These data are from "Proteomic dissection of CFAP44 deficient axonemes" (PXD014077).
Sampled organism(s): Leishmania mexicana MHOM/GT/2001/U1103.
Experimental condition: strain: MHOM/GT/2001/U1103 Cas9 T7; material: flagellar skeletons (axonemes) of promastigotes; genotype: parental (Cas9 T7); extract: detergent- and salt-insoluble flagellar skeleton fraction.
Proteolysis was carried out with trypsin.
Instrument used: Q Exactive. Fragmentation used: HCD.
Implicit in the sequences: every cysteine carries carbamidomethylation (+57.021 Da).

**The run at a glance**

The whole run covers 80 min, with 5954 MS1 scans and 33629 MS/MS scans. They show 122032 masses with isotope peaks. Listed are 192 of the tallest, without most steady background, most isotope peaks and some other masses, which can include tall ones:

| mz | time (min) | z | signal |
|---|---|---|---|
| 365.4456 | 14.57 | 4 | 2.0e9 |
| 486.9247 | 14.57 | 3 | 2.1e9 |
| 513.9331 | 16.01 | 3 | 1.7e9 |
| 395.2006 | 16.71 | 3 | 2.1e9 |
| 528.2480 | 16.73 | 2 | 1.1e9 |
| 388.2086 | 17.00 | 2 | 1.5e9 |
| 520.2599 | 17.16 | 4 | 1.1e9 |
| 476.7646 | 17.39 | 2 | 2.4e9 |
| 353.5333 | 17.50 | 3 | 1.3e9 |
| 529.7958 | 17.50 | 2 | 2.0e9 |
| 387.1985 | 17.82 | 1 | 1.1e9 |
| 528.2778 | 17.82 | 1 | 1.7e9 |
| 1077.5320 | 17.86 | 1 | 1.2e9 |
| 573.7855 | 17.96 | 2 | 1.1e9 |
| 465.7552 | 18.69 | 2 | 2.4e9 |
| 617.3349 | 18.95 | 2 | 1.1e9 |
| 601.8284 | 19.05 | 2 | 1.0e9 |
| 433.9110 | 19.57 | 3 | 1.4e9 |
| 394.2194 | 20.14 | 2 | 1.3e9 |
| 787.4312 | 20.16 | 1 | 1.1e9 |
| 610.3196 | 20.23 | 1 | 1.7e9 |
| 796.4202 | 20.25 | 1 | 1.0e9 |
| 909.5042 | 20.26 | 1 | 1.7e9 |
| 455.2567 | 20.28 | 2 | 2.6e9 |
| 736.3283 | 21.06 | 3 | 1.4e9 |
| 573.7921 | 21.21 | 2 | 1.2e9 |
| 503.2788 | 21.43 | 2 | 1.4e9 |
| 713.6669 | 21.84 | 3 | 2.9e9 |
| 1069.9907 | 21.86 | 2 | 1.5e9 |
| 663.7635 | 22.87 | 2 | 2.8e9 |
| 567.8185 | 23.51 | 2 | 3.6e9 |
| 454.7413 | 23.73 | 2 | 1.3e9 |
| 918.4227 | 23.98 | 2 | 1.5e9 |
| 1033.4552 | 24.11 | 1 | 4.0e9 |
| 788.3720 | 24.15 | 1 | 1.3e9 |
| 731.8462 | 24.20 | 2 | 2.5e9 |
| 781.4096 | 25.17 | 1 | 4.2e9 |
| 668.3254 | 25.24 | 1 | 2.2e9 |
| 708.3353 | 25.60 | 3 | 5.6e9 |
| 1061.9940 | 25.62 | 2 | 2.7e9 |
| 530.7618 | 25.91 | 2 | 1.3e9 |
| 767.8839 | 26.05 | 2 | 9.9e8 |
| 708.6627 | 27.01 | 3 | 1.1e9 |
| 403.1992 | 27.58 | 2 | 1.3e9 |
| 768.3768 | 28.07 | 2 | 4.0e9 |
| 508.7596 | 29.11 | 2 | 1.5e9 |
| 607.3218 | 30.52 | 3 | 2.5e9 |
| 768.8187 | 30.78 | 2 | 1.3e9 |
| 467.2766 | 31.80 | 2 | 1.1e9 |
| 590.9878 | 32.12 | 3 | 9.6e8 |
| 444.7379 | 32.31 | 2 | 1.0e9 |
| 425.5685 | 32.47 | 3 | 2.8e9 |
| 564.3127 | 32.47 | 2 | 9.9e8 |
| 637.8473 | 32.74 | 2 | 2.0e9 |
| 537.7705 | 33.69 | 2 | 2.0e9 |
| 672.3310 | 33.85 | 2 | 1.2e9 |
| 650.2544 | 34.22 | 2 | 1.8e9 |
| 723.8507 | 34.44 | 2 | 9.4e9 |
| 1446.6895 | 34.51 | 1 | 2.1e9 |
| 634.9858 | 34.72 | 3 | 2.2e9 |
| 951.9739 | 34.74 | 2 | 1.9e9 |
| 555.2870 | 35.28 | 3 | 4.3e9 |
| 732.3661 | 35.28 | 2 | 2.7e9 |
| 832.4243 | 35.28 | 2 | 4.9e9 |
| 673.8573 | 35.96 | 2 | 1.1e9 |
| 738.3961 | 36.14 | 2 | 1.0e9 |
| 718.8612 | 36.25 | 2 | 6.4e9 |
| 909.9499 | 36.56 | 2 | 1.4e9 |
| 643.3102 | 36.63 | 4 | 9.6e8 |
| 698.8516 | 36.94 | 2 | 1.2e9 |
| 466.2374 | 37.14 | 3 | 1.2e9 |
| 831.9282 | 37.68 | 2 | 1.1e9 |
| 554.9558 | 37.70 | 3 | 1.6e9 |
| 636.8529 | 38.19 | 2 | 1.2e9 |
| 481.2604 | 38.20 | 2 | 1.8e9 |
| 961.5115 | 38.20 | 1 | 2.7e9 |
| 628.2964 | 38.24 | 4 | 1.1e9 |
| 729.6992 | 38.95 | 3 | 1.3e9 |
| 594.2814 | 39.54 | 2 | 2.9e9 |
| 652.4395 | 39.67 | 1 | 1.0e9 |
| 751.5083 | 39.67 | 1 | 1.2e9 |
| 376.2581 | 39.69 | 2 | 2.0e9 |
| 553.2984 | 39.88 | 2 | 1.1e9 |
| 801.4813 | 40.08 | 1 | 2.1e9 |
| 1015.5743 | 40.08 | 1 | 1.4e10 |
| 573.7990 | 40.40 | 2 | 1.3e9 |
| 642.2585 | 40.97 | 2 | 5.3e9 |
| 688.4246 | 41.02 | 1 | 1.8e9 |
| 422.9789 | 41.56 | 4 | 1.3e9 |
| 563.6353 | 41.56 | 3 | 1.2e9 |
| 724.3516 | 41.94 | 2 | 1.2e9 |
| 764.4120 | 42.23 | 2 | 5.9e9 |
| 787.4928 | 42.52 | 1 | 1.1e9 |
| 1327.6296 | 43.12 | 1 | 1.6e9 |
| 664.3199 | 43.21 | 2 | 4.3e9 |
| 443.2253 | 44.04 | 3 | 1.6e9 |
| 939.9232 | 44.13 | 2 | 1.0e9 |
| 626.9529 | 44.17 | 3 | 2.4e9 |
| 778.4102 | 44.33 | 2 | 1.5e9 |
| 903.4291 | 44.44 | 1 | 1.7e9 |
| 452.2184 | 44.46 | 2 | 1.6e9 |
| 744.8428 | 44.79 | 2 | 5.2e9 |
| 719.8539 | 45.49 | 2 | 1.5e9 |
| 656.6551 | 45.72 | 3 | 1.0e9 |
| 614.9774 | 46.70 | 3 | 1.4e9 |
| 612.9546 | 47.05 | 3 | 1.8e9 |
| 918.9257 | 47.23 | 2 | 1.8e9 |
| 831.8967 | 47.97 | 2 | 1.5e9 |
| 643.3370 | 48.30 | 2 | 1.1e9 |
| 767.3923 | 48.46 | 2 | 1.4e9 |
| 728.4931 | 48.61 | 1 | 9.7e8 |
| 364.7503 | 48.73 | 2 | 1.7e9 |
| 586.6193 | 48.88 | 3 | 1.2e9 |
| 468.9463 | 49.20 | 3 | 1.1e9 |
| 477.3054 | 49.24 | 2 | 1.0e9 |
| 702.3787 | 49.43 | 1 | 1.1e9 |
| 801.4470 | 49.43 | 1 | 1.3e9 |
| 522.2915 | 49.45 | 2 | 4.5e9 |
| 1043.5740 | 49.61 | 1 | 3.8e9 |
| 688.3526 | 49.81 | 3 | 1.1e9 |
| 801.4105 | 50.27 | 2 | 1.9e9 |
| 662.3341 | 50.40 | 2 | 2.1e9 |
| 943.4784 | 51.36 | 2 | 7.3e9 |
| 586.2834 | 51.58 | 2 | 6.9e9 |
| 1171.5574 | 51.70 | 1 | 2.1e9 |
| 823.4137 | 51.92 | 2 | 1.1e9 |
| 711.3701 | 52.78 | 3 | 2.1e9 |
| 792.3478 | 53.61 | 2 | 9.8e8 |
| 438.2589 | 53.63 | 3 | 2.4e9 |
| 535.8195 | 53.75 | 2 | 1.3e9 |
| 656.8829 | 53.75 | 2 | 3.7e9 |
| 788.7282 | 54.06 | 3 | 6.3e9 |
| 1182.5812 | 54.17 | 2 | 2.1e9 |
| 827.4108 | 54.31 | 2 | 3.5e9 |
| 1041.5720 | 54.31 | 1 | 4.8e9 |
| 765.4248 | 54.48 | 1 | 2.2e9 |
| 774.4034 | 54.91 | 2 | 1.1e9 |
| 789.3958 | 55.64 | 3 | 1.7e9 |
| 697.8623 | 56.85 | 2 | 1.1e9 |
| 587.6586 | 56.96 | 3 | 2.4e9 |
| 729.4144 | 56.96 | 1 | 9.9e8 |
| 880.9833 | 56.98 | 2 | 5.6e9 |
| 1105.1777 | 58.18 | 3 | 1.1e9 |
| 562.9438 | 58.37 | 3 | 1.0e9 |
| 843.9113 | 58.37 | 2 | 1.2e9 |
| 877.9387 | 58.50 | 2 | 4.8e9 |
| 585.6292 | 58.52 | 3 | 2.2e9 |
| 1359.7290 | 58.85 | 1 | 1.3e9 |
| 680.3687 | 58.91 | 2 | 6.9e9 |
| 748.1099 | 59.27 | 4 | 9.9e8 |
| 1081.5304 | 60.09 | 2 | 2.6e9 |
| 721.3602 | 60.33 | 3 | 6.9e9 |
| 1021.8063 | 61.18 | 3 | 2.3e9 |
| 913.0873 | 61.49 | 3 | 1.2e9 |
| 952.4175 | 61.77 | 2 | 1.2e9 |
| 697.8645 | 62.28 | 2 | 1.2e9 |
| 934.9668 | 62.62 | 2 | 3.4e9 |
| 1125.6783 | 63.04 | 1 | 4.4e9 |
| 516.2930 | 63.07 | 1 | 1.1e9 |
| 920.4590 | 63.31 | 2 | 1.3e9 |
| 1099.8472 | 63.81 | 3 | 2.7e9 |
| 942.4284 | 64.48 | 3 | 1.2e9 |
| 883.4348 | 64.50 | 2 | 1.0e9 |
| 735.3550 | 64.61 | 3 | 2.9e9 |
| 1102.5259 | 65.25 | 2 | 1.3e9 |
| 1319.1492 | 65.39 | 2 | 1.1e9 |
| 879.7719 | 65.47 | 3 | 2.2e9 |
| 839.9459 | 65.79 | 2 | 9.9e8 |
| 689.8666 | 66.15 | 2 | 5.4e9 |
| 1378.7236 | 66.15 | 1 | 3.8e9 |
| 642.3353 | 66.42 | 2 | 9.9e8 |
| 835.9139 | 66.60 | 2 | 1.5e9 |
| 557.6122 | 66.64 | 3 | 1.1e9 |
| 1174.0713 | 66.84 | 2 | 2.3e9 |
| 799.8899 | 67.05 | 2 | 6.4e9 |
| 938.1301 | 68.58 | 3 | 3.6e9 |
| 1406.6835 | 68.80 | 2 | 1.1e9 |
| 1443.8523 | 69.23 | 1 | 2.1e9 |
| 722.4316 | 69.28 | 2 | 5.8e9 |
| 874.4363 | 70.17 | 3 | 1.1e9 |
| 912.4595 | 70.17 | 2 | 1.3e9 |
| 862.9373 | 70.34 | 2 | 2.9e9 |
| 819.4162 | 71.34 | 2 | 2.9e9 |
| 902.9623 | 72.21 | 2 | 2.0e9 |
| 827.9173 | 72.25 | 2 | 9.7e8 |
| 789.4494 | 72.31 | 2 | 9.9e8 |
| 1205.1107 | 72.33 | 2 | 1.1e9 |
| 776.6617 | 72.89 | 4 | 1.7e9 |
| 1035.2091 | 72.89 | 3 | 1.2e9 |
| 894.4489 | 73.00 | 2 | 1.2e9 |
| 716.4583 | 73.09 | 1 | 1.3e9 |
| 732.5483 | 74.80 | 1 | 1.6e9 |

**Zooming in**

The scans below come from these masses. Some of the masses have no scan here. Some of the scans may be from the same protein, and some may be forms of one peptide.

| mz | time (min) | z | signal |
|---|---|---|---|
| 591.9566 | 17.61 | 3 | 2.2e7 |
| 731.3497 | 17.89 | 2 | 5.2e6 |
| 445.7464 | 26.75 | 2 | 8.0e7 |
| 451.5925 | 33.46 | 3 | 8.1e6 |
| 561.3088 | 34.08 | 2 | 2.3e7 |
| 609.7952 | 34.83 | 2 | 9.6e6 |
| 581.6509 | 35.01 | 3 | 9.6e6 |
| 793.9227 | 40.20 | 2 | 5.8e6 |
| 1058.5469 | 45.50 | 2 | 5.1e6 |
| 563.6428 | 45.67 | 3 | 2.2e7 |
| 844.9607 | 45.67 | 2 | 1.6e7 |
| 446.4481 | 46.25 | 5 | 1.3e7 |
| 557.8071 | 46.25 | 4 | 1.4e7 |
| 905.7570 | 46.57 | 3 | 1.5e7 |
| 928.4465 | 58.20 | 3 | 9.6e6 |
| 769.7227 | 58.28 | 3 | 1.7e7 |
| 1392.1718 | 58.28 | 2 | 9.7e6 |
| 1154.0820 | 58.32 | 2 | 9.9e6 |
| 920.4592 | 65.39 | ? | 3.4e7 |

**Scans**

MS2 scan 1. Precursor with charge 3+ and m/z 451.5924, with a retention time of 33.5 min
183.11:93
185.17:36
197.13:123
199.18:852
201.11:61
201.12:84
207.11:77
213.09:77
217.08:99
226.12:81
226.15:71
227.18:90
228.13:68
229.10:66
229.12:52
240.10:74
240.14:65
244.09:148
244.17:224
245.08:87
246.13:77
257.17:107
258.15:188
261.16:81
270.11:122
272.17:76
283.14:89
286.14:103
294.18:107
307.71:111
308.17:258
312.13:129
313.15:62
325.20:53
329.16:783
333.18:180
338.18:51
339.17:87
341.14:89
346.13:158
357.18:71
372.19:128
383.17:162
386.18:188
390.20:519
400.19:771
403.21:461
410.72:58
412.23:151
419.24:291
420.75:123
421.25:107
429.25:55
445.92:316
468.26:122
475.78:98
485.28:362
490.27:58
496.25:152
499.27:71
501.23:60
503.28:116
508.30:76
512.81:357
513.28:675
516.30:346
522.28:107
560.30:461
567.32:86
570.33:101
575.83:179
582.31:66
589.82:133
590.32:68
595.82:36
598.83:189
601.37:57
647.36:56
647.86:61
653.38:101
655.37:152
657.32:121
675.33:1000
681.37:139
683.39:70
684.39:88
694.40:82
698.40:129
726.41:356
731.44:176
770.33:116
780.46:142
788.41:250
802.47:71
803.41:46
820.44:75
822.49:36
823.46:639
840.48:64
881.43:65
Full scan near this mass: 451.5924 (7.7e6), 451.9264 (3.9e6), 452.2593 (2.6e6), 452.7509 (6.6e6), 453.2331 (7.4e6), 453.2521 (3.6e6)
ID: RGDALPARLPMR (99%)
Source protein: Ankyrin repeat protein (LMXM_05_0640, E9AKH0)
Interpreted peaks: b3 (329.16), b4 (400.19), b5 (513.28), y7-17 (823.46), y3 (403.21), a5 (485.28), y9^2+ (512.81), y6-17 (726.41), y4 (516.30), precursor-17^3+ (445.92), b8^2+ (419.24), y11^2+ (598.83), y3-17 (386.18), b4-17 (383.17), b5-17 (496.25), y5-17 (655.37), y7-17^2+ (412.23), GDA internal (244.09), b7 (681.37), b11^2+ (589.82), b3-17 (312.13), y7^2+ (420.75), y10^2+ (570.33), a7 (653.38), b9^2+ (475.78), b8-17 (820.44), y4-17 (499.27), GDAL internal (357.18), y11-17^2+ (590.32), PM internal (229.10), y7 (840.48), PM-28 internal (201.11), b8-17^2+ (410.72), PAR internal (325.20)
Another precursor seems to contribute: LIDGLGGEK/2 at m/z 451.25, with b2 (227.18), y3 (333.18), y4 (390.20), y5 (503.28), y6 (560.30), y7 (675.33), y8 (788.41)

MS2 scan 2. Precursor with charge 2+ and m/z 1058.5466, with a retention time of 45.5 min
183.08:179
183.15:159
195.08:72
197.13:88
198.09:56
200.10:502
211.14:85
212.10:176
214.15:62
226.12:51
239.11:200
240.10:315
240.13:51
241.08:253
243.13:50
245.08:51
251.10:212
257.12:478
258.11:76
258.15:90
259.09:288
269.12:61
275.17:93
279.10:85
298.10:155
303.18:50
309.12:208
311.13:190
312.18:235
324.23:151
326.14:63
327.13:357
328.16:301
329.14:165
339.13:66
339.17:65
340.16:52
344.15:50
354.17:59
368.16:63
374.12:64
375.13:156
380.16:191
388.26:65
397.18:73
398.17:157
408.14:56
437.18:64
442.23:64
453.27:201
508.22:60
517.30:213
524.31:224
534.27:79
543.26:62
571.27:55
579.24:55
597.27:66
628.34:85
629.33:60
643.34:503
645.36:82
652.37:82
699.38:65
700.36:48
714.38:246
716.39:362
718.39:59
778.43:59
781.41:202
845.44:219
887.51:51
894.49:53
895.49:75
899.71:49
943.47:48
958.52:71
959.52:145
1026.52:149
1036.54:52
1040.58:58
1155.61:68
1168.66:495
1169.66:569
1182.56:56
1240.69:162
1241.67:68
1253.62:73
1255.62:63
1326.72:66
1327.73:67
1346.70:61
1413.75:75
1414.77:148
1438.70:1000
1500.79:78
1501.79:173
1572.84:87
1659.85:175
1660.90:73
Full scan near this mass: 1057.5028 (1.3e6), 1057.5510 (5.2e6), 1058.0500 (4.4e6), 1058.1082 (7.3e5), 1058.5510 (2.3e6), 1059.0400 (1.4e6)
ID: AQQQSASSSAPLLEAQELQK via the M+2 peak (95%)
Source protein: Ankyrin repeat protein (LMXM_05_0640, E9AKH0)
Interpreted peaks: y10 M+1 (1169.66), b2 (200.10), y10 (1168.66), y6 (716.39), b3 (328.16), PLLEA internal (524.31), y7 (845.44), y4 (517.30), PLLE internal (453.27), b3-17 (311.13), b2-17 (183.08), y14 M+1 (1501.79), EAQ internal (329.14), PLL internal (324.23), y8 M+1 (959.52), y2 (275.17), y2-17 (258.15), PLLEAQ internal (652.37), y5 (645.36), y14 (1500.79), y13 (1413.75), y8 (958.52), y12 M+1 (1327.73), b6-17 (597.27), y12 (1326.72), y3 (388.26), LEAQ internal (442.23), b5 (543.26)

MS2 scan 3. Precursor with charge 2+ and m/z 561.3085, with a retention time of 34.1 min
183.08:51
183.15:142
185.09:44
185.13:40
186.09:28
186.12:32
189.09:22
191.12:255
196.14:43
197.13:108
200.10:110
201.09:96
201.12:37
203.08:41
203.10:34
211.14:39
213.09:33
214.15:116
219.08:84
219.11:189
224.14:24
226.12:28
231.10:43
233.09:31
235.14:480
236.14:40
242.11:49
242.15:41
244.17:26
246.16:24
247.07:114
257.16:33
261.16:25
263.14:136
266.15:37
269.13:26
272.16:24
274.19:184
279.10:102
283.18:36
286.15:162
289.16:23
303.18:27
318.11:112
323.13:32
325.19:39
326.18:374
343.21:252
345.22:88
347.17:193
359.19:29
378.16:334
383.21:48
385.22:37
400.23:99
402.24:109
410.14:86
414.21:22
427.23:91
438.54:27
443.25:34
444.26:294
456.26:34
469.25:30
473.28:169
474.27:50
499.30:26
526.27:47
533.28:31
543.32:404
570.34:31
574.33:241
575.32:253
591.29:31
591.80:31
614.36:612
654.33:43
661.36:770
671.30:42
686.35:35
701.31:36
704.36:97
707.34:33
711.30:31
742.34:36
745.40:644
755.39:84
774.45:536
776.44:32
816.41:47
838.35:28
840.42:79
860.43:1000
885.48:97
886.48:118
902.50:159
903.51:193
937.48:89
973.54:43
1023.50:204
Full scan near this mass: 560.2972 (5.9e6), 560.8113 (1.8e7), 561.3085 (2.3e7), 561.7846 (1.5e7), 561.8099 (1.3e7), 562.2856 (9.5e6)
ID: FAQLSTAVQR via the M+1 peak (99%)
Source protein: Ankyrin repeat protein (LMXM_05_0640, E9AKH0)
Interpreted peaks: y6 (661.36), y7 (774.45), a2 (191.12), y5 (574.33), b3 (347.17), b2 (219.11), y4 (473.28), y2-17 (286.15), y8 (902.50), y8-17 M+1 (886.48), y3 (402.24), y8-17 (885.48), y9 (973.54), y3-17 (385.22), y4-17 (456.26), STAV internal (359.19), y2 (303.18)

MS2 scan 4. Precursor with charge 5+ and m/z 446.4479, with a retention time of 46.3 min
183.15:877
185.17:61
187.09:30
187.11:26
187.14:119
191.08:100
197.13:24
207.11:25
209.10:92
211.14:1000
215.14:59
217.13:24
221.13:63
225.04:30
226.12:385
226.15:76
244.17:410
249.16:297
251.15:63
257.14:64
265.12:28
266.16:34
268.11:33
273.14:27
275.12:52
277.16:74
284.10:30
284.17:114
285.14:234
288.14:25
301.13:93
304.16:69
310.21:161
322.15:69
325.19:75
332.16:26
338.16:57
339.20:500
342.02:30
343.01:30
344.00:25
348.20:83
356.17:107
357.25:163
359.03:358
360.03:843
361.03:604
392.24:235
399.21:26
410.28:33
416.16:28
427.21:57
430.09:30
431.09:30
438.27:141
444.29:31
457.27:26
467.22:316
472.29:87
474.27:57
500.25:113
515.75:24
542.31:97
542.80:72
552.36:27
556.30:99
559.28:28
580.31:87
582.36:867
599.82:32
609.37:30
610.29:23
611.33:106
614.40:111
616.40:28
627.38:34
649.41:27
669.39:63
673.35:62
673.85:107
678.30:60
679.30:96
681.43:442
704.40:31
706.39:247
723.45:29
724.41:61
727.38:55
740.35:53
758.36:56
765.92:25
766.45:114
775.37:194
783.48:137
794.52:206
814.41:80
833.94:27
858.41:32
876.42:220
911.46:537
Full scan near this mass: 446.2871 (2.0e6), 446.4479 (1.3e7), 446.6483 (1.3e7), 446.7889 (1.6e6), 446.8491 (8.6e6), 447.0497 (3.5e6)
ID: LTPLHHAIFDYHPELIRR (90%)
Source protein: Ankyrin repeat protein (LMXM_05_0640, E9AKH0)
Interpreted peaks: y6^2+ (392.24), y6 (783.48), a2 (187.14), y6-17 (766.45), y13^3+ (556.30), y8^2+ (542.31), y10^2+ (673.35), b2 (215.14), y9^2+ (599.82), y13^2+ (833.94), b2-18 (197.13)

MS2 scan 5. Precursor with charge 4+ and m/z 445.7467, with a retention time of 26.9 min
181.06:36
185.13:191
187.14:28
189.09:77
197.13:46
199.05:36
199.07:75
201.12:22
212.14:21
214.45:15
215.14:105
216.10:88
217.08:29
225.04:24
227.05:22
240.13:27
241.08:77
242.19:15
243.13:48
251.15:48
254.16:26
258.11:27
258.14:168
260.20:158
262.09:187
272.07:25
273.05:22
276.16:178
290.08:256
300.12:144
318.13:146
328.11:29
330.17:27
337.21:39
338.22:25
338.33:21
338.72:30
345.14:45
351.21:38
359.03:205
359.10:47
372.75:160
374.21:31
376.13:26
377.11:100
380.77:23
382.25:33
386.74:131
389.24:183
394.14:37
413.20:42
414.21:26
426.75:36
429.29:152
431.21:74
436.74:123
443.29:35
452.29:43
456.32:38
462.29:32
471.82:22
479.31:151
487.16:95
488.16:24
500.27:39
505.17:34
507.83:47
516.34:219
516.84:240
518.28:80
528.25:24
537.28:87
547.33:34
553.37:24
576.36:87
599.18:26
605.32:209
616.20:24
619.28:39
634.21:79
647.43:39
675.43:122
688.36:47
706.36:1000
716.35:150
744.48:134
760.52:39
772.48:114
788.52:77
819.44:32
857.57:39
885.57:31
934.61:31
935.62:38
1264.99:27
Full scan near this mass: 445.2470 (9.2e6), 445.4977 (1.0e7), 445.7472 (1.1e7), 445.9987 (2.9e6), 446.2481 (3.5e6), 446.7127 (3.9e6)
ID: no reliable match

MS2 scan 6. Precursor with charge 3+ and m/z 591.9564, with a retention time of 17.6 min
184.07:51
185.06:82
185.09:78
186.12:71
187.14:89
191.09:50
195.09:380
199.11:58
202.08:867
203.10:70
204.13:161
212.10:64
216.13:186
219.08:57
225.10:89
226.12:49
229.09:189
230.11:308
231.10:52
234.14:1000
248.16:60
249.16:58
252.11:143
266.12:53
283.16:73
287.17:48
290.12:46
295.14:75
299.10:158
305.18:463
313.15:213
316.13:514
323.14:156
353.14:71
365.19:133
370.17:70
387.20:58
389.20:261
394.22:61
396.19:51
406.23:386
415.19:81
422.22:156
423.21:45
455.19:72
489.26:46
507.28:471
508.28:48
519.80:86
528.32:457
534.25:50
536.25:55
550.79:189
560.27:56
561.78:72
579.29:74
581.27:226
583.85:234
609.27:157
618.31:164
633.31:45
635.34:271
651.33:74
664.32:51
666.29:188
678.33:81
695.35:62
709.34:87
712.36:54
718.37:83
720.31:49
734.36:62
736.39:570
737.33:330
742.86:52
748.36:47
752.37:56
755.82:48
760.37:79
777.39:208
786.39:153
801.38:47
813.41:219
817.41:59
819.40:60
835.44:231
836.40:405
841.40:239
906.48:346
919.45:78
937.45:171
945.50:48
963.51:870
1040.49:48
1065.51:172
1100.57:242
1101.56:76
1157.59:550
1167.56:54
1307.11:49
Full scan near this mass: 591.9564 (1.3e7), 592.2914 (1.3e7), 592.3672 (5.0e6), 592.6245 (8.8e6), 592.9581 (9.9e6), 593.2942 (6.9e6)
ID: AMSNNVGHGAVTQTTASK (99%)
Source protein: Ankyrin repeat protein (LMXM_05_0640, E9AKH0)
Interpreted peaks: y2 (234.14), y10 (963.51), SN internal (202.08), y7 (736.39), y12 (1157.59), SNN internal (316.13), y5 (507.28), y3 (305.18), y4 (406.23), GH internal (195.09), y9 (906.48), TQ internal (230.11), y6 (635.34), y4-17 (389.20), y11 (1100.57), y8 (835.44), y16-18^2+ (777.39), y11^2+ (550.79), NN internal (229.09), y2-18 (216.13), y6-17 (618.31), GHGA internal (323.14), y16^2+ (786.39), GHG internal (252.11), HGAV internal (365.19), y7-18 (718.37), SNNV internal (415.19), TT-18 internal (185.09), y12^2+ (579.29), TT internal (203.10), TQ-18 internal (212.10), y15-17^2+ (734.36), MS internal (219.08), HGA internal (266.12), y15^2+ (742.86), SN-18 internal (184.07), MS-28 internal (191.09), y3-18 (287.17), y10-18 (945.50), b3 (290.12), y5-18 (489.26)

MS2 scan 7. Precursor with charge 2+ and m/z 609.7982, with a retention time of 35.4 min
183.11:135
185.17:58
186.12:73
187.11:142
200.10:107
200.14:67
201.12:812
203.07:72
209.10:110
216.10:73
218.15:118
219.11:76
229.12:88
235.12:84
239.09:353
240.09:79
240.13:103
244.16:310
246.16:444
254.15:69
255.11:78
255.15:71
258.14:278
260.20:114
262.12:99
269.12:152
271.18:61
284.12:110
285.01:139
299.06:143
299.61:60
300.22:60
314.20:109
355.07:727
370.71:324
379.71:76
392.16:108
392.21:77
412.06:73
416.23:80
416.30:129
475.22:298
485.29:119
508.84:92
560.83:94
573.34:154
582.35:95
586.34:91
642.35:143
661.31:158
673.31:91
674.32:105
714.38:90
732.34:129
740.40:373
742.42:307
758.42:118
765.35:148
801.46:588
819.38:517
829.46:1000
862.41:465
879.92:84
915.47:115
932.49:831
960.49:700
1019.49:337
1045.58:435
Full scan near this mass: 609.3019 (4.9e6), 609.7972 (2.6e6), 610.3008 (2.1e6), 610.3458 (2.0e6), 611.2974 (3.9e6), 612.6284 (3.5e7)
ID: QASISAWGGDAR (99%)
Source protein: Ankyrin repeat protein (LMXM_05_0640, E9AKH0)
Interpreted peaks: y8 (819.38), y2 (246.16), y10 (1019.49), y5 (475.22), y6 (661.31), b3-18 (269.12), y7 (732.34), b2 (200.10)

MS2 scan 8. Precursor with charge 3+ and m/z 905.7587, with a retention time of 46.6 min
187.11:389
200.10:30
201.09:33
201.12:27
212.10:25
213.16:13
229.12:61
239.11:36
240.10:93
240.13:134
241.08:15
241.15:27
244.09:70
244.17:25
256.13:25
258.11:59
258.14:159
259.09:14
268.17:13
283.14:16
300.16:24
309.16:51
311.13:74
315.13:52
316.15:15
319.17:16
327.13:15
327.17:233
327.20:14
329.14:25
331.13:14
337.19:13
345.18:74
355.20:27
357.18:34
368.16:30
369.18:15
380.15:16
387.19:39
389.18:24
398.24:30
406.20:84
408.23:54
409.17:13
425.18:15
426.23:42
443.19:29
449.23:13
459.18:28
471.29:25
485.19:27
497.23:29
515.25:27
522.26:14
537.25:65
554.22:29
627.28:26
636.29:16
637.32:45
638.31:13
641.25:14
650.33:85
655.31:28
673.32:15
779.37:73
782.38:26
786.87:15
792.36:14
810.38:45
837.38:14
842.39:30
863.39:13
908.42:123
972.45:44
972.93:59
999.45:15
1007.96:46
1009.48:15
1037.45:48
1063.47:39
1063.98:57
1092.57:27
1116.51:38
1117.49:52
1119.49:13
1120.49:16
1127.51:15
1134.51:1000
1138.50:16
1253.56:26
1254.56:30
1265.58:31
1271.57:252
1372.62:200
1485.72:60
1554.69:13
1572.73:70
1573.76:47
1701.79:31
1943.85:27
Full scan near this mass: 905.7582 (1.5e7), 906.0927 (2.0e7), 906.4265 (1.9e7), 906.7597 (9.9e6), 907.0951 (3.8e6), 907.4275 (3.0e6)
ID: SVASVEQAGADQSLTHPEEELMSGSR (99%)
Source protein: Ankyrin repeat protein (LMXM_05_0640, E9AKH0)
Interpreted peaks: y10 (1134.51), b2 (187.11), y11 (1271.57), b4-18 (327.17), y12 (1372.62), b3 (258.14), b3-18 (240.13), y8 (908.42), EQ-18 internal (240.10), y6 (650.33), y4 (406.20), b4 (345.18), EQA-18 internal (311.13), y7 (779.37), DQ internal (244.09), y14 (1572.73), y5 (537.25), VE internal (229.12), y13 (1485.72), EQ internal (258.11), y20-17^2+ M+1 (1063.98), y10-17 (1117.49), ADQ internal (315.13), y9 (1037.45), y19^2+ (1007.96), y18^2+ (972.45), b5-18 (426.23), ASVE internal (387.19), y20-17^2+ (1063.47), y10-18 (1116.51), TH internal (239.11), VEQ internal (357.18), QA internal (200.10), y15-17^2+ (842.39), y11-18 M+1 (1254.56), PEEE internal (485.19), SL internal (201.12), b16-18^2+ (782.38), y11-18 (1253.56), y11-18^2+ (627.28), EQA internal (329.14), y4-17 (389.18), y11^2+ (636.29), y3 (319.17), SVE internal (316.15), y19-17^2+ (999.45), EE-18 internal (241.08), y21-18^2+ (1127.51), y14^2+ (786.87), DQS internal (331.13), EE internal (259.09)

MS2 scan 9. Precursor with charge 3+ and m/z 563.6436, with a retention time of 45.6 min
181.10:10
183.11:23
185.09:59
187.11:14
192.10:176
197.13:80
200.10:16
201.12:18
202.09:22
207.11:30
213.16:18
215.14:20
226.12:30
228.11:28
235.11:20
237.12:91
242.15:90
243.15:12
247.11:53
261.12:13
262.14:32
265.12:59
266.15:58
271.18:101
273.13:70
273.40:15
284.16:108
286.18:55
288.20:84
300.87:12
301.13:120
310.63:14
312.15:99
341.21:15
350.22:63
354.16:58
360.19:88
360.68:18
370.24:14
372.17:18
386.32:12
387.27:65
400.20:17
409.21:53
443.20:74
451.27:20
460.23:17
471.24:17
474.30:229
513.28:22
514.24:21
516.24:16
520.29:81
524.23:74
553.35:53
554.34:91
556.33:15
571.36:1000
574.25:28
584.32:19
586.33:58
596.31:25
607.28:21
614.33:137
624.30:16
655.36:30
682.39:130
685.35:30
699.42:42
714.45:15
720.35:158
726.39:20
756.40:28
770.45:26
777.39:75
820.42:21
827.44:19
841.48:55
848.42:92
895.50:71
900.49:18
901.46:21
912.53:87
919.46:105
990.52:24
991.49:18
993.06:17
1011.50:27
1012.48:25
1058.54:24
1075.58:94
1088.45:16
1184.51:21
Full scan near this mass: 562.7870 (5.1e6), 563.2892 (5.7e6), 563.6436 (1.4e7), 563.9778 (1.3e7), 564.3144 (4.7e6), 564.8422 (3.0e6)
ID: YTLVHYAAAQPSVLR (99%)
Source protein: Ankyrin repeat protein (LMXM_05_0640, E9AKH0)
Interpreted peaks: y5 (571.36), y4 (474.30), b5 (614.33), y6-17 (682.39), HY internal (301.13), PSV internal (284.16), b8 (919.46), y2-17 (271.18), y10 (1075.58), b7 (848.42), y5-17 (554.34), a2 (237.12), b3-18 (360.19), y9 (912.53), y2 (288.20), TL-18 internal (197.13), b6 (777.39), HYAA internal (443.20), y9-17 (895.50), HY-28 internal (273.13), y3 (387.27), y6^2+ (350.22), PS internal (185.09), b2 (265.12), a5 (586.33), PSV-18 internal (266.15), y5^2+ (286.18), y8 (841.48), b2-18 (247.11), y5-18 (553.35), y6 (699.42), QP internal (226.12), YA-28 internal (207.11), y7 (770.45), b5-18 (596.31), y10-17 (1058.54), b9 (990.52), LVHY internal (513.28), b8-18 (901.46), YA internal (235.11), TL internal (215.14), HYA internal (372.17), LV internal (213.16), VHYA internal (471.24), b8^2+ (460.23), VHY internal (400.20), AQ internal (200.10), y6-18^2+ (341.21), SV internal (187.11), y3-17 (370.24)
Another precursor seems to contribute: IGAYPVDFDK/2 at m/z 562.79, with b3 (242.15), y2 (262.14), y3 (409.21), y4 (524.23), y6 (720.35)

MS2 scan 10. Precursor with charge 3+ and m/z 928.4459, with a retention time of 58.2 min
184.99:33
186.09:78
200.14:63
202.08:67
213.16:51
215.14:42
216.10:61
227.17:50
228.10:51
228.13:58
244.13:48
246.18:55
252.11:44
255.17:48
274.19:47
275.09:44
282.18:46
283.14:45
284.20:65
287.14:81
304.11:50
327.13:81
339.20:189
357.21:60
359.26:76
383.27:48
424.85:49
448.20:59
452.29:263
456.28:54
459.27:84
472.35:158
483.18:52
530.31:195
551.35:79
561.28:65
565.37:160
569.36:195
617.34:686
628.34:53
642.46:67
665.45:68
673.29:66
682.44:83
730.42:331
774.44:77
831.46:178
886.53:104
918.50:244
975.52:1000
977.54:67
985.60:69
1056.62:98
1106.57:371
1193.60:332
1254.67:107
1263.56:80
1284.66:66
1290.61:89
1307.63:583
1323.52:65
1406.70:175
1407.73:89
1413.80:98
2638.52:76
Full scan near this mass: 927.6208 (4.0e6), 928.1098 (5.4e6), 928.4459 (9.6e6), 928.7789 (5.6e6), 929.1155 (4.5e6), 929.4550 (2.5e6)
ID: SASTDGATNTATANLVNSMGSTISANAVR via the M+1 peak (70%) or SASTDGATN(+0.98)TATANLVNSMGSTISANAVR (10%) or SASTDGATNTATAN(+0.98)LVNSMGSTISANAVR (5%)
A deamidated peptide is hard to tell from a heavier isotope of the unmodified one.
Source protein: Ankyrin repeat protein (LMXM_05_0640, E9AKH0)
Interpreted peaks (top candidate): y10 (975.52), y6 (617.34), y13 (1307.63), y11 (1106.57), y12 (1193.60), y7 (730.42), y9 (918.50), y5 (530.31), y8 (831.46), y14 (1406.70), y13-17 (1290.61), y4 (459.27), ATN internal (287.14), b14 (1263.56), AN internal (186.09), NS internal (202.08), NL-28 internal (200.14), TN internal (216.10), NL internal (228.13), LV internal (213.16), b3-18 (228.10), STD internal (304.11), ATA internal (244.13), y2 (274.19), TI internal (215.14)

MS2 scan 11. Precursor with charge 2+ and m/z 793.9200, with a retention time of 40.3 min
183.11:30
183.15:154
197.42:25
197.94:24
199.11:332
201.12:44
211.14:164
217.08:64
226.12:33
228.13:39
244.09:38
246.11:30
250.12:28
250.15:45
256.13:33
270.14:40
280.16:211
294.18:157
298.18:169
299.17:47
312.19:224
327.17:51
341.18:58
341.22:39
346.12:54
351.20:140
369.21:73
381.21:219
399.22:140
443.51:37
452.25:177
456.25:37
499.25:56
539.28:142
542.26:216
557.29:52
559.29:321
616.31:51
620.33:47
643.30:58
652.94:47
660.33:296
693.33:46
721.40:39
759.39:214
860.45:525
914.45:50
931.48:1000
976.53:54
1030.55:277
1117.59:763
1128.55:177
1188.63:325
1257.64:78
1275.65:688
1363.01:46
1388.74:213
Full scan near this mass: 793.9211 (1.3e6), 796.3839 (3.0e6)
ID: TPLSASVATVTPASER (99%)
Source protein: Ankyrin repeat protein (LMXM_05_0640, E9AKH0)
Interpreted peaks: y9 (931.48), y11 (1117.59), y13 (1275.65), y8 (860.45), b2 (199.11), y12 (1188.63), y5 (559.29), y6 (660.33), y10 (1030.55), b3 (312.19), b4-18 (381.21), y5-17 (542.26), y7 (759.39), y14 (1388.74), PLS-18 internal (280.16), b5-18 (452.25), PLS internal (298.18), PL internal (211.14), b3-18 (294.18), PL-28 internal (183.15), b6-18 (539.28), b4 (399.22), y13-18 (1257.64), PLSA internal (369.21), SE internal (217.08), y6-17 (643.30), b6 (557.29), y9-17 (914.45), LS internal (201.12), TPA internal (270.14), PLSAS internal (456.25), PAS internal (256.13), LS-18 internal (183.11), SAS internal (246.11)

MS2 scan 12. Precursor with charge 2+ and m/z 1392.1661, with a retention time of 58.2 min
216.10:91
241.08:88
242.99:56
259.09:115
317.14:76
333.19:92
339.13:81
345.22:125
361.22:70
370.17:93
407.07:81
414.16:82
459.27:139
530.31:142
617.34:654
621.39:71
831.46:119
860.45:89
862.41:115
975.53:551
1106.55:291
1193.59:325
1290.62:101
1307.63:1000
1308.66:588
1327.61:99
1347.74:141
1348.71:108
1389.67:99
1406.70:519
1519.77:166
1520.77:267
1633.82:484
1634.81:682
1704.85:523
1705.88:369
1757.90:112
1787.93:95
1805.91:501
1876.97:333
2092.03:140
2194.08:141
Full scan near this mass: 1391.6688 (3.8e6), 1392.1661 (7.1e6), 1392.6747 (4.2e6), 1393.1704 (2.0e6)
ID: SASTDGATNTATANLVNSMGSTISANAVR via the M+1 peak (80%) or SASTDGATN(+0.98)TATANLVNSMGSTISANAVR (20%)
A deamidated peptide is hard to tell from a heavier isotope of the unmodified one.
Source protein: Ankyrin repeat protein (LMXM_05_0640, E9AKH0)
Interpreted peaks (top candidate): y13 (1307.63), y6 (617.34), y10 (975.53), y17 (1704.85), y14 (1406.70), y18 (1805.91), y16 (1633.82), y19 (1876.97), y12 (1193.59), y11 (1106.55), y15 M+1 (1520.77), y15 (1519.77), y5 (530.31), y21 (2092.03), y4 (459.27), y3 (345.22), y8 (831.46), y13-17 (1290.62), y14-17 (1389.67), y18-18 (1787.93), TN internal (216.10), TNT internal (317.14)

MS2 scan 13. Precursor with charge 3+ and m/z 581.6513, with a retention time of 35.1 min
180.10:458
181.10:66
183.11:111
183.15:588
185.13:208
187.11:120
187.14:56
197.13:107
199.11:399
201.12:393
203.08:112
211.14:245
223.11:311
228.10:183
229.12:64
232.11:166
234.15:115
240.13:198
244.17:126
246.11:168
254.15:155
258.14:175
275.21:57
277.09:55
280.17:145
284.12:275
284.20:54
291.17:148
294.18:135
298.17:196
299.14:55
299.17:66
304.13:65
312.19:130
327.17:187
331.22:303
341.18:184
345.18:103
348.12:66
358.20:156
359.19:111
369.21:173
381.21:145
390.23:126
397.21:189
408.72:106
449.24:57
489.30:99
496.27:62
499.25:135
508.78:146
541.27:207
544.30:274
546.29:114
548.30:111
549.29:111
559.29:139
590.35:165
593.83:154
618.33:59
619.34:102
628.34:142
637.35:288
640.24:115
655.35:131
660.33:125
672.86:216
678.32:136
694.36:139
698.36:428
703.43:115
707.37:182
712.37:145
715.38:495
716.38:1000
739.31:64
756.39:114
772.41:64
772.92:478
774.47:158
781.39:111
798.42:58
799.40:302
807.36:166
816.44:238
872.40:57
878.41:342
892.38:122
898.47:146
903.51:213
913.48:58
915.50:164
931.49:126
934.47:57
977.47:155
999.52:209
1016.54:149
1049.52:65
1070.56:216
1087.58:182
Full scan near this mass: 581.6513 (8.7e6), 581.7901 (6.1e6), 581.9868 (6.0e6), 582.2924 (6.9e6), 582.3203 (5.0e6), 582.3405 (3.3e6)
Relative to scan 11, the neutral mass is about 156.11 Da heavier. Recurring here: scan 11's b2 and b3. Shifted by that mass: that scan's y5 to 715.38 (y6 here), y6 to 816.44 (y7 here), y7 to 915.50 (y8 here), y8 to 1016.54 (y9 here), y9 to 1087.58 (y10 here).
ID: TPLSASVATVTPASERR (99%)
Source protein: Ankyrin repeat protein (LMXM_05_0640, E9AKH0)
Interpreted peaks: y14^2+ (716.38), PL-28 internal (183.15), y6 (715.38), y15^2+ (772.92), y6-17 (698.36), b2 (199.11), LS internal (201.12), y2 (331.22), y7-17 (799.40), y12^2+ (637.35), y10^2+ (544.30), PL internal (211.14), y7 (816.44), y10-17 (1070.56), y13^2+ (672.86), y9-17 (999.52), PASER internal (541.27), ASV-18 internal (240.13), PLS internal (298.17), SAS-18 internal (228.10), y10 (1087.58), y14-18^2+ (707.37), ASV internal (258.14), PLSA internal (369.21), SAS internal (246.11), y8 (915.50), y6^2+ (358.20), y11^2+ (593.83), y9 (1016.54), y9^2+ (508.78), y8-17 (898.47), b4-18 (381.21), PLS-18 internal (280.17), y12-18^2+ (628.34), b3-18 (294.18), b3 (312.19), SV internal (187.11), LSAS internal (359.19), LS-18 internal (183.11), y7^2+ (408.72), SASV internal (345.18), b2-18 (181.10), y5 (618.33), y7-18 (798.42), a3 (284.20)

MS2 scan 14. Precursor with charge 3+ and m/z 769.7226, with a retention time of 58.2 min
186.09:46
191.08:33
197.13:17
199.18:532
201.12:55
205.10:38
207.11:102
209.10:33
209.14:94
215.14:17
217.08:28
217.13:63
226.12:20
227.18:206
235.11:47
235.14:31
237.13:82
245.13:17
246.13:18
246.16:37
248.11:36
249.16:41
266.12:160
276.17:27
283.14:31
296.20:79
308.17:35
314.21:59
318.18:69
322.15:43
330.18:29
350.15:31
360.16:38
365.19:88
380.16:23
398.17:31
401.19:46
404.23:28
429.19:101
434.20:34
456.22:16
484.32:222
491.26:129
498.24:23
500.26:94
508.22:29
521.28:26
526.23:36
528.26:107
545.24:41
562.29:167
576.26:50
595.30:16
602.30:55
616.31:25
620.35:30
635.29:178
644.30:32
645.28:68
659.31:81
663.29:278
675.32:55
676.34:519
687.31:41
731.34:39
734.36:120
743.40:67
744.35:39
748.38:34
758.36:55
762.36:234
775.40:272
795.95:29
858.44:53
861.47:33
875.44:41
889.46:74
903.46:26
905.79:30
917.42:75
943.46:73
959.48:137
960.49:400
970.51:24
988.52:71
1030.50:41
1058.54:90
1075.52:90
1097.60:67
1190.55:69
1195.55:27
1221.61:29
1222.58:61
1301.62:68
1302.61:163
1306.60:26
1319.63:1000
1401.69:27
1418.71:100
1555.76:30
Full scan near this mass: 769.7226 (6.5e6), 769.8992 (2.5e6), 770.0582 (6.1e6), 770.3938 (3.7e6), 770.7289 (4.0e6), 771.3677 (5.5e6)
ID: LLSFYGAHVPFDGQVNASQTR (99%)
Source protein: Ankyrin repeat protein (LMXM_05_0640, E9AKH0)
Interpreted peaks: y12 (1319.63), a2 (199.18), y6 (676.34), y9 (960.49), y7 (775.40), b2 (227.18), y5 (562.29), y12-17 (1302.61), GAH internal (266.12), y4 (491.26), SF-28 internal (207.11), YGAH internal (429.19), y13 (1418.71), HV-28 internal (209.14), y10 (1075.52), GAHV internal (365.19), HV internal (237.13), y6-17 (659.31), b3-18 (296.20), b8 (889.46), y9-17 (943.46), b9 (988.52), y12-18 (1301.62), PF-28 internal (217.13), y11 (1222.58), b3 (314.21), b14-17^2+ (758.36), LS internal (201.12), SF internal (235.11), GQ internal (186.09), PFDGQ internal (545.24), PFD internal (360.16), AHV internal (308.17), AH internal (209.10), a8 (861.47), PFDGQV internal (644.30), SFY internal (398.17), y14 (1555.76), y3 (404.23), y2 (276.17), y13-17 (1401.69), y8 (903.46), b9-18 (970.51), SFY-18 internal (380.16), y4^2+ (246.13), VP internal (197.13), PF internal (245.13)

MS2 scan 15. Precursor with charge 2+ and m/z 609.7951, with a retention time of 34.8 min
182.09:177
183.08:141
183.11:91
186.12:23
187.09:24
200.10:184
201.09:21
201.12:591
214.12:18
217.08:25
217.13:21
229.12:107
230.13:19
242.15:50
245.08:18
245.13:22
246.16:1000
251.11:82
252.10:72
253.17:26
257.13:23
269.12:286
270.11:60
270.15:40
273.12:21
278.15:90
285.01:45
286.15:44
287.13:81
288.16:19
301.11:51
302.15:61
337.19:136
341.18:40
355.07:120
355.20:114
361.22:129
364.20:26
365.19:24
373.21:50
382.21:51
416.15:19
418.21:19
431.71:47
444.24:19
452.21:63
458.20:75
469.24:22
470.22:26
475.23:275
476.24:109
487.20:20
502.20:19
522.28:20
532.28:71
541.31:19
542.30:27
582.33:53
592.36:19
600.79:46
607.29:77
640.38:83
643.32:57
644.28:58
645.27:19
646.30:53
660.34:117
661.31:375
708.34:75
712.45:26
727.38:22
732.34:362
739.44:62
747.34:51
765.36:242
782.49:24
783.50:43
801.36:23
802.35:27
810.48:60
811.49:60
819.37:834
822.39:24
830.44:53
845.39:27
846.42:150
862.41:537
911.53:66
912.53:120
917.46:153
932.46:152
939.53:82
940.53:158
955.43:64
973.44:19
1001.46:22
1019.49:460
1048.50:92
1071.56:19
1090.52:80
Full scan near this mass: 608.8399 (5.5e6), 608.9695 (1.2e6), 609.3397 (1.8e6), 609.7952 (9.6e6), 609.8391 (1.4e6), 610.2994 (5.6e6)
Same precursor as scan 7. Shared peaks include scan 7's b2, y2, y5, y6, y7, y8 and y10.
ID: QASISAWGGDAR (99%)
Source protein: Ankyrin repeat protein (LMXM_05_0640, E9AKH0)
Interpreted peaks: y2 (246.16), y8 (819.37), SI internal (201.12), y10 (1019.49), y6 (661.31), y7 (732.34), b3-18 (269.12), y5 (475.23), b2 (200.10), b2-18 (182.09), y9 (932.46), b2-17 (183.08), SI-18 internal (183.11), b3 (287.13), y11 (1090.52), y5-17 (458.20), b10-18 (955.43), b3-17 (270.11), y6-17 (644.28), b4-18 (382.21), GGDA internal (301.11), precursor-18^2+ (600.79), SIS-18 internal (270.15), y8-17 (802.35), b5-17 (470.22), y8-18 (801.36), b5-18 (469.24), b10 (973.44), SIS internal (288.16), WGGD internal (416.15), y4 (418.21)

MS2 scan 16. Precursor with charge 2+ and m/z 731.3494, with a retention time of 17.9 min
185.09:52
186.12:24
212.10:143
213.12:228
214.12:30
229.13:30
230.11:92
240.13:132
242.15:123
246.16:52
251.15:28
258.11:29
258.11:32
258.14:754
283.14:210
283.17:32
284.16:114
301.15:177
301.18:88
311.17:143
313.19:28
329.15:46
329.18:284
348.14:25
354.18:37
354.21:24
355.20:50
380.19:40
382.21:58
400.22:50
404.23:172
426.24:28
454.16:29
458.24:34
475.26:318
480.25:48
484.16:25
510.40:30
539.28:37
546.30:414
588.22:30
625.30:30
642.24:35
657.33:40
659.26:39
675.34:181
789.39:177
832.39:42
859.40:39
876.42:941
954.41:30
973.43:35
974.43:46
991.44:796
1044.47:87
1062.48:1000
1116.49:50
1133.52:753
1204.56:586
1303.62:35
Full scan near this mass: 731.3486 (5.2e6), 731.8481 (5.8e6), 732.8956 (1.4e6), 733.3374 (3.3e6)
ID: SAVAAADSNEAAGTAR (99%)
Source protein: Ankyrin repeat protein (LMXM_05_0640, E9AKH0)
Interpreted peaks: y11 (1062.48), y9 (876.42), y10 (991.44), b3 (258.14), y12 (1133.52), y13 (1204.56), y6 (546.30), y5 (475.26), b4 (329.18), y7 (675.34), AAGT internal (301.15), y8 (789.39), y4 (404.23), b4-18 (311.17), AGT-18 internal (212.10), b3-18 (240.13), AVA internal (242.15), AGT internal (230.11), a4 (301.18), y11-18 (1044.47), b5-18 (382.21), y2 (246.16), y12-17 (1116.49), b5 (400.22), AAAD internal (329.15), y7-18 (657.33), y9-17 (859.40), y10-18 (973.43), y14 (1303.62), y5-17 (458.24), AAA internal (214.12), y2-17 (229.13), AAD internal (258.11), AVAA internal (313.19)

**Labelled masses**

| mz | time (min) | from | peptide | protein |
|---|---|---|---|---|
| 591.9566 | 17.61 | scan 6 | AMSNNVGHGAVTQTTASK | Ankyrin repeat protein (E9AKH0) |
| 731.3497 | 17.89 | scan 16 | SAVAAADSNEAAGTAR | Ankyrin repeat protein (E9AKH0) |
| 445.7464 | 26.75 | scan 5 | no label | - |
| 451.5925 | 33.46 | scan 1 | RGDALPARLPMR | Ankyrin repeat protein (E9AKH0) |
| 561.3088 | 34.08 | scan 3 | FAQLSTAVQR via the M+1 peak | Ankyrin repeat protein (E9AKH0) |
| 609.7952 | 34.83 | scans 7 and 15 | QASISAWGGDAR | Ankyrin repeat protein (E9AKH0) |
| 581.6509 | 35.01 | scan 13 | TPLSASVATVTPASERR | Ankyrin repeat protein (E9AKH0) |
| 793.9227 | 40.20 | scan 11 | TPLSASVATVTPASER | Ankyrin repeat protein (E9AKH0) |
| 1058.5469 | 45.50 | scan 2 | AQQQSASSSAPLLEAQELQK via the M+2 peak | Ankyrin repeat protein (E9AKH0) |
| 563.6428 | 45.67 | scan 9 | YTLVHYAAAQPSVLR | Ankyrin repeat protein (E9AKH0) |
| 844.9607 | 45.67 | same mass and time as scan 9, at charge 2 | YTLVHYAAAQPSVLR | Ankyrin repeat protein (E9AKH0) |
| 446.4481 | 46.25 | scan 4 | LTPLHHAIFDYHPELIRR | Ankyrin repeat protein (E9AKH0) |
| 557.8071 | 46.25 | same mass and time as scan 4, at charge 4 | LTPLHHAIFDYHPELIRR | Ankyrin repeat protein (E9AKH0) |
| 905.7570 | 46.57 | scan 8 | SVASVEQAGADQSLTHPEEELMSGSR | Ankyrin repeat protein (E9AKH0) |
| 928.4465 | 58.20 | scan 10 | SASTDGATNTATANLVNSMGSTISANAVR via the M+1 peak (uncertain) | Ankyrin repeat protein (E9AKH0) |
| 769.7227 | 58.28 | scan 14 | LLSFYGAHVPFDGQVNASQTR | Ankyrin repeat protein (E9AKH0) |
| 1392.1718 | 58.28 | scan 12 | SASTDGATNTATANLVNSMGSTISANAVR via the M+1 peak (uncertain) | Ankyrin repeat protein (E9AKH0) |
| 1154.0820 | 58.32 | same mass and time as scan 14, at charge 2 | LLSFYGAHVPFDGQVNASQTR | Ankyrin repeat protein (E9AKH0) |
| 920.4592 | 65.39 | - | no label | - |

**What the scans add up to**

- Scans 1, 2, 3, 4, 6, 7, 8, 9, 10, 11, 12, 13, 14, 15 and 16: 13 peptides of Ankyrin repeat protein (LMXM_05_0640, E9AKH0). These scans cover residues 567-587, 619-633, 681-719, 750-767, 835-846, 899-915, 924-953, 1213-1232, 1528-1553 and 1748-1763 of its 1925 residues.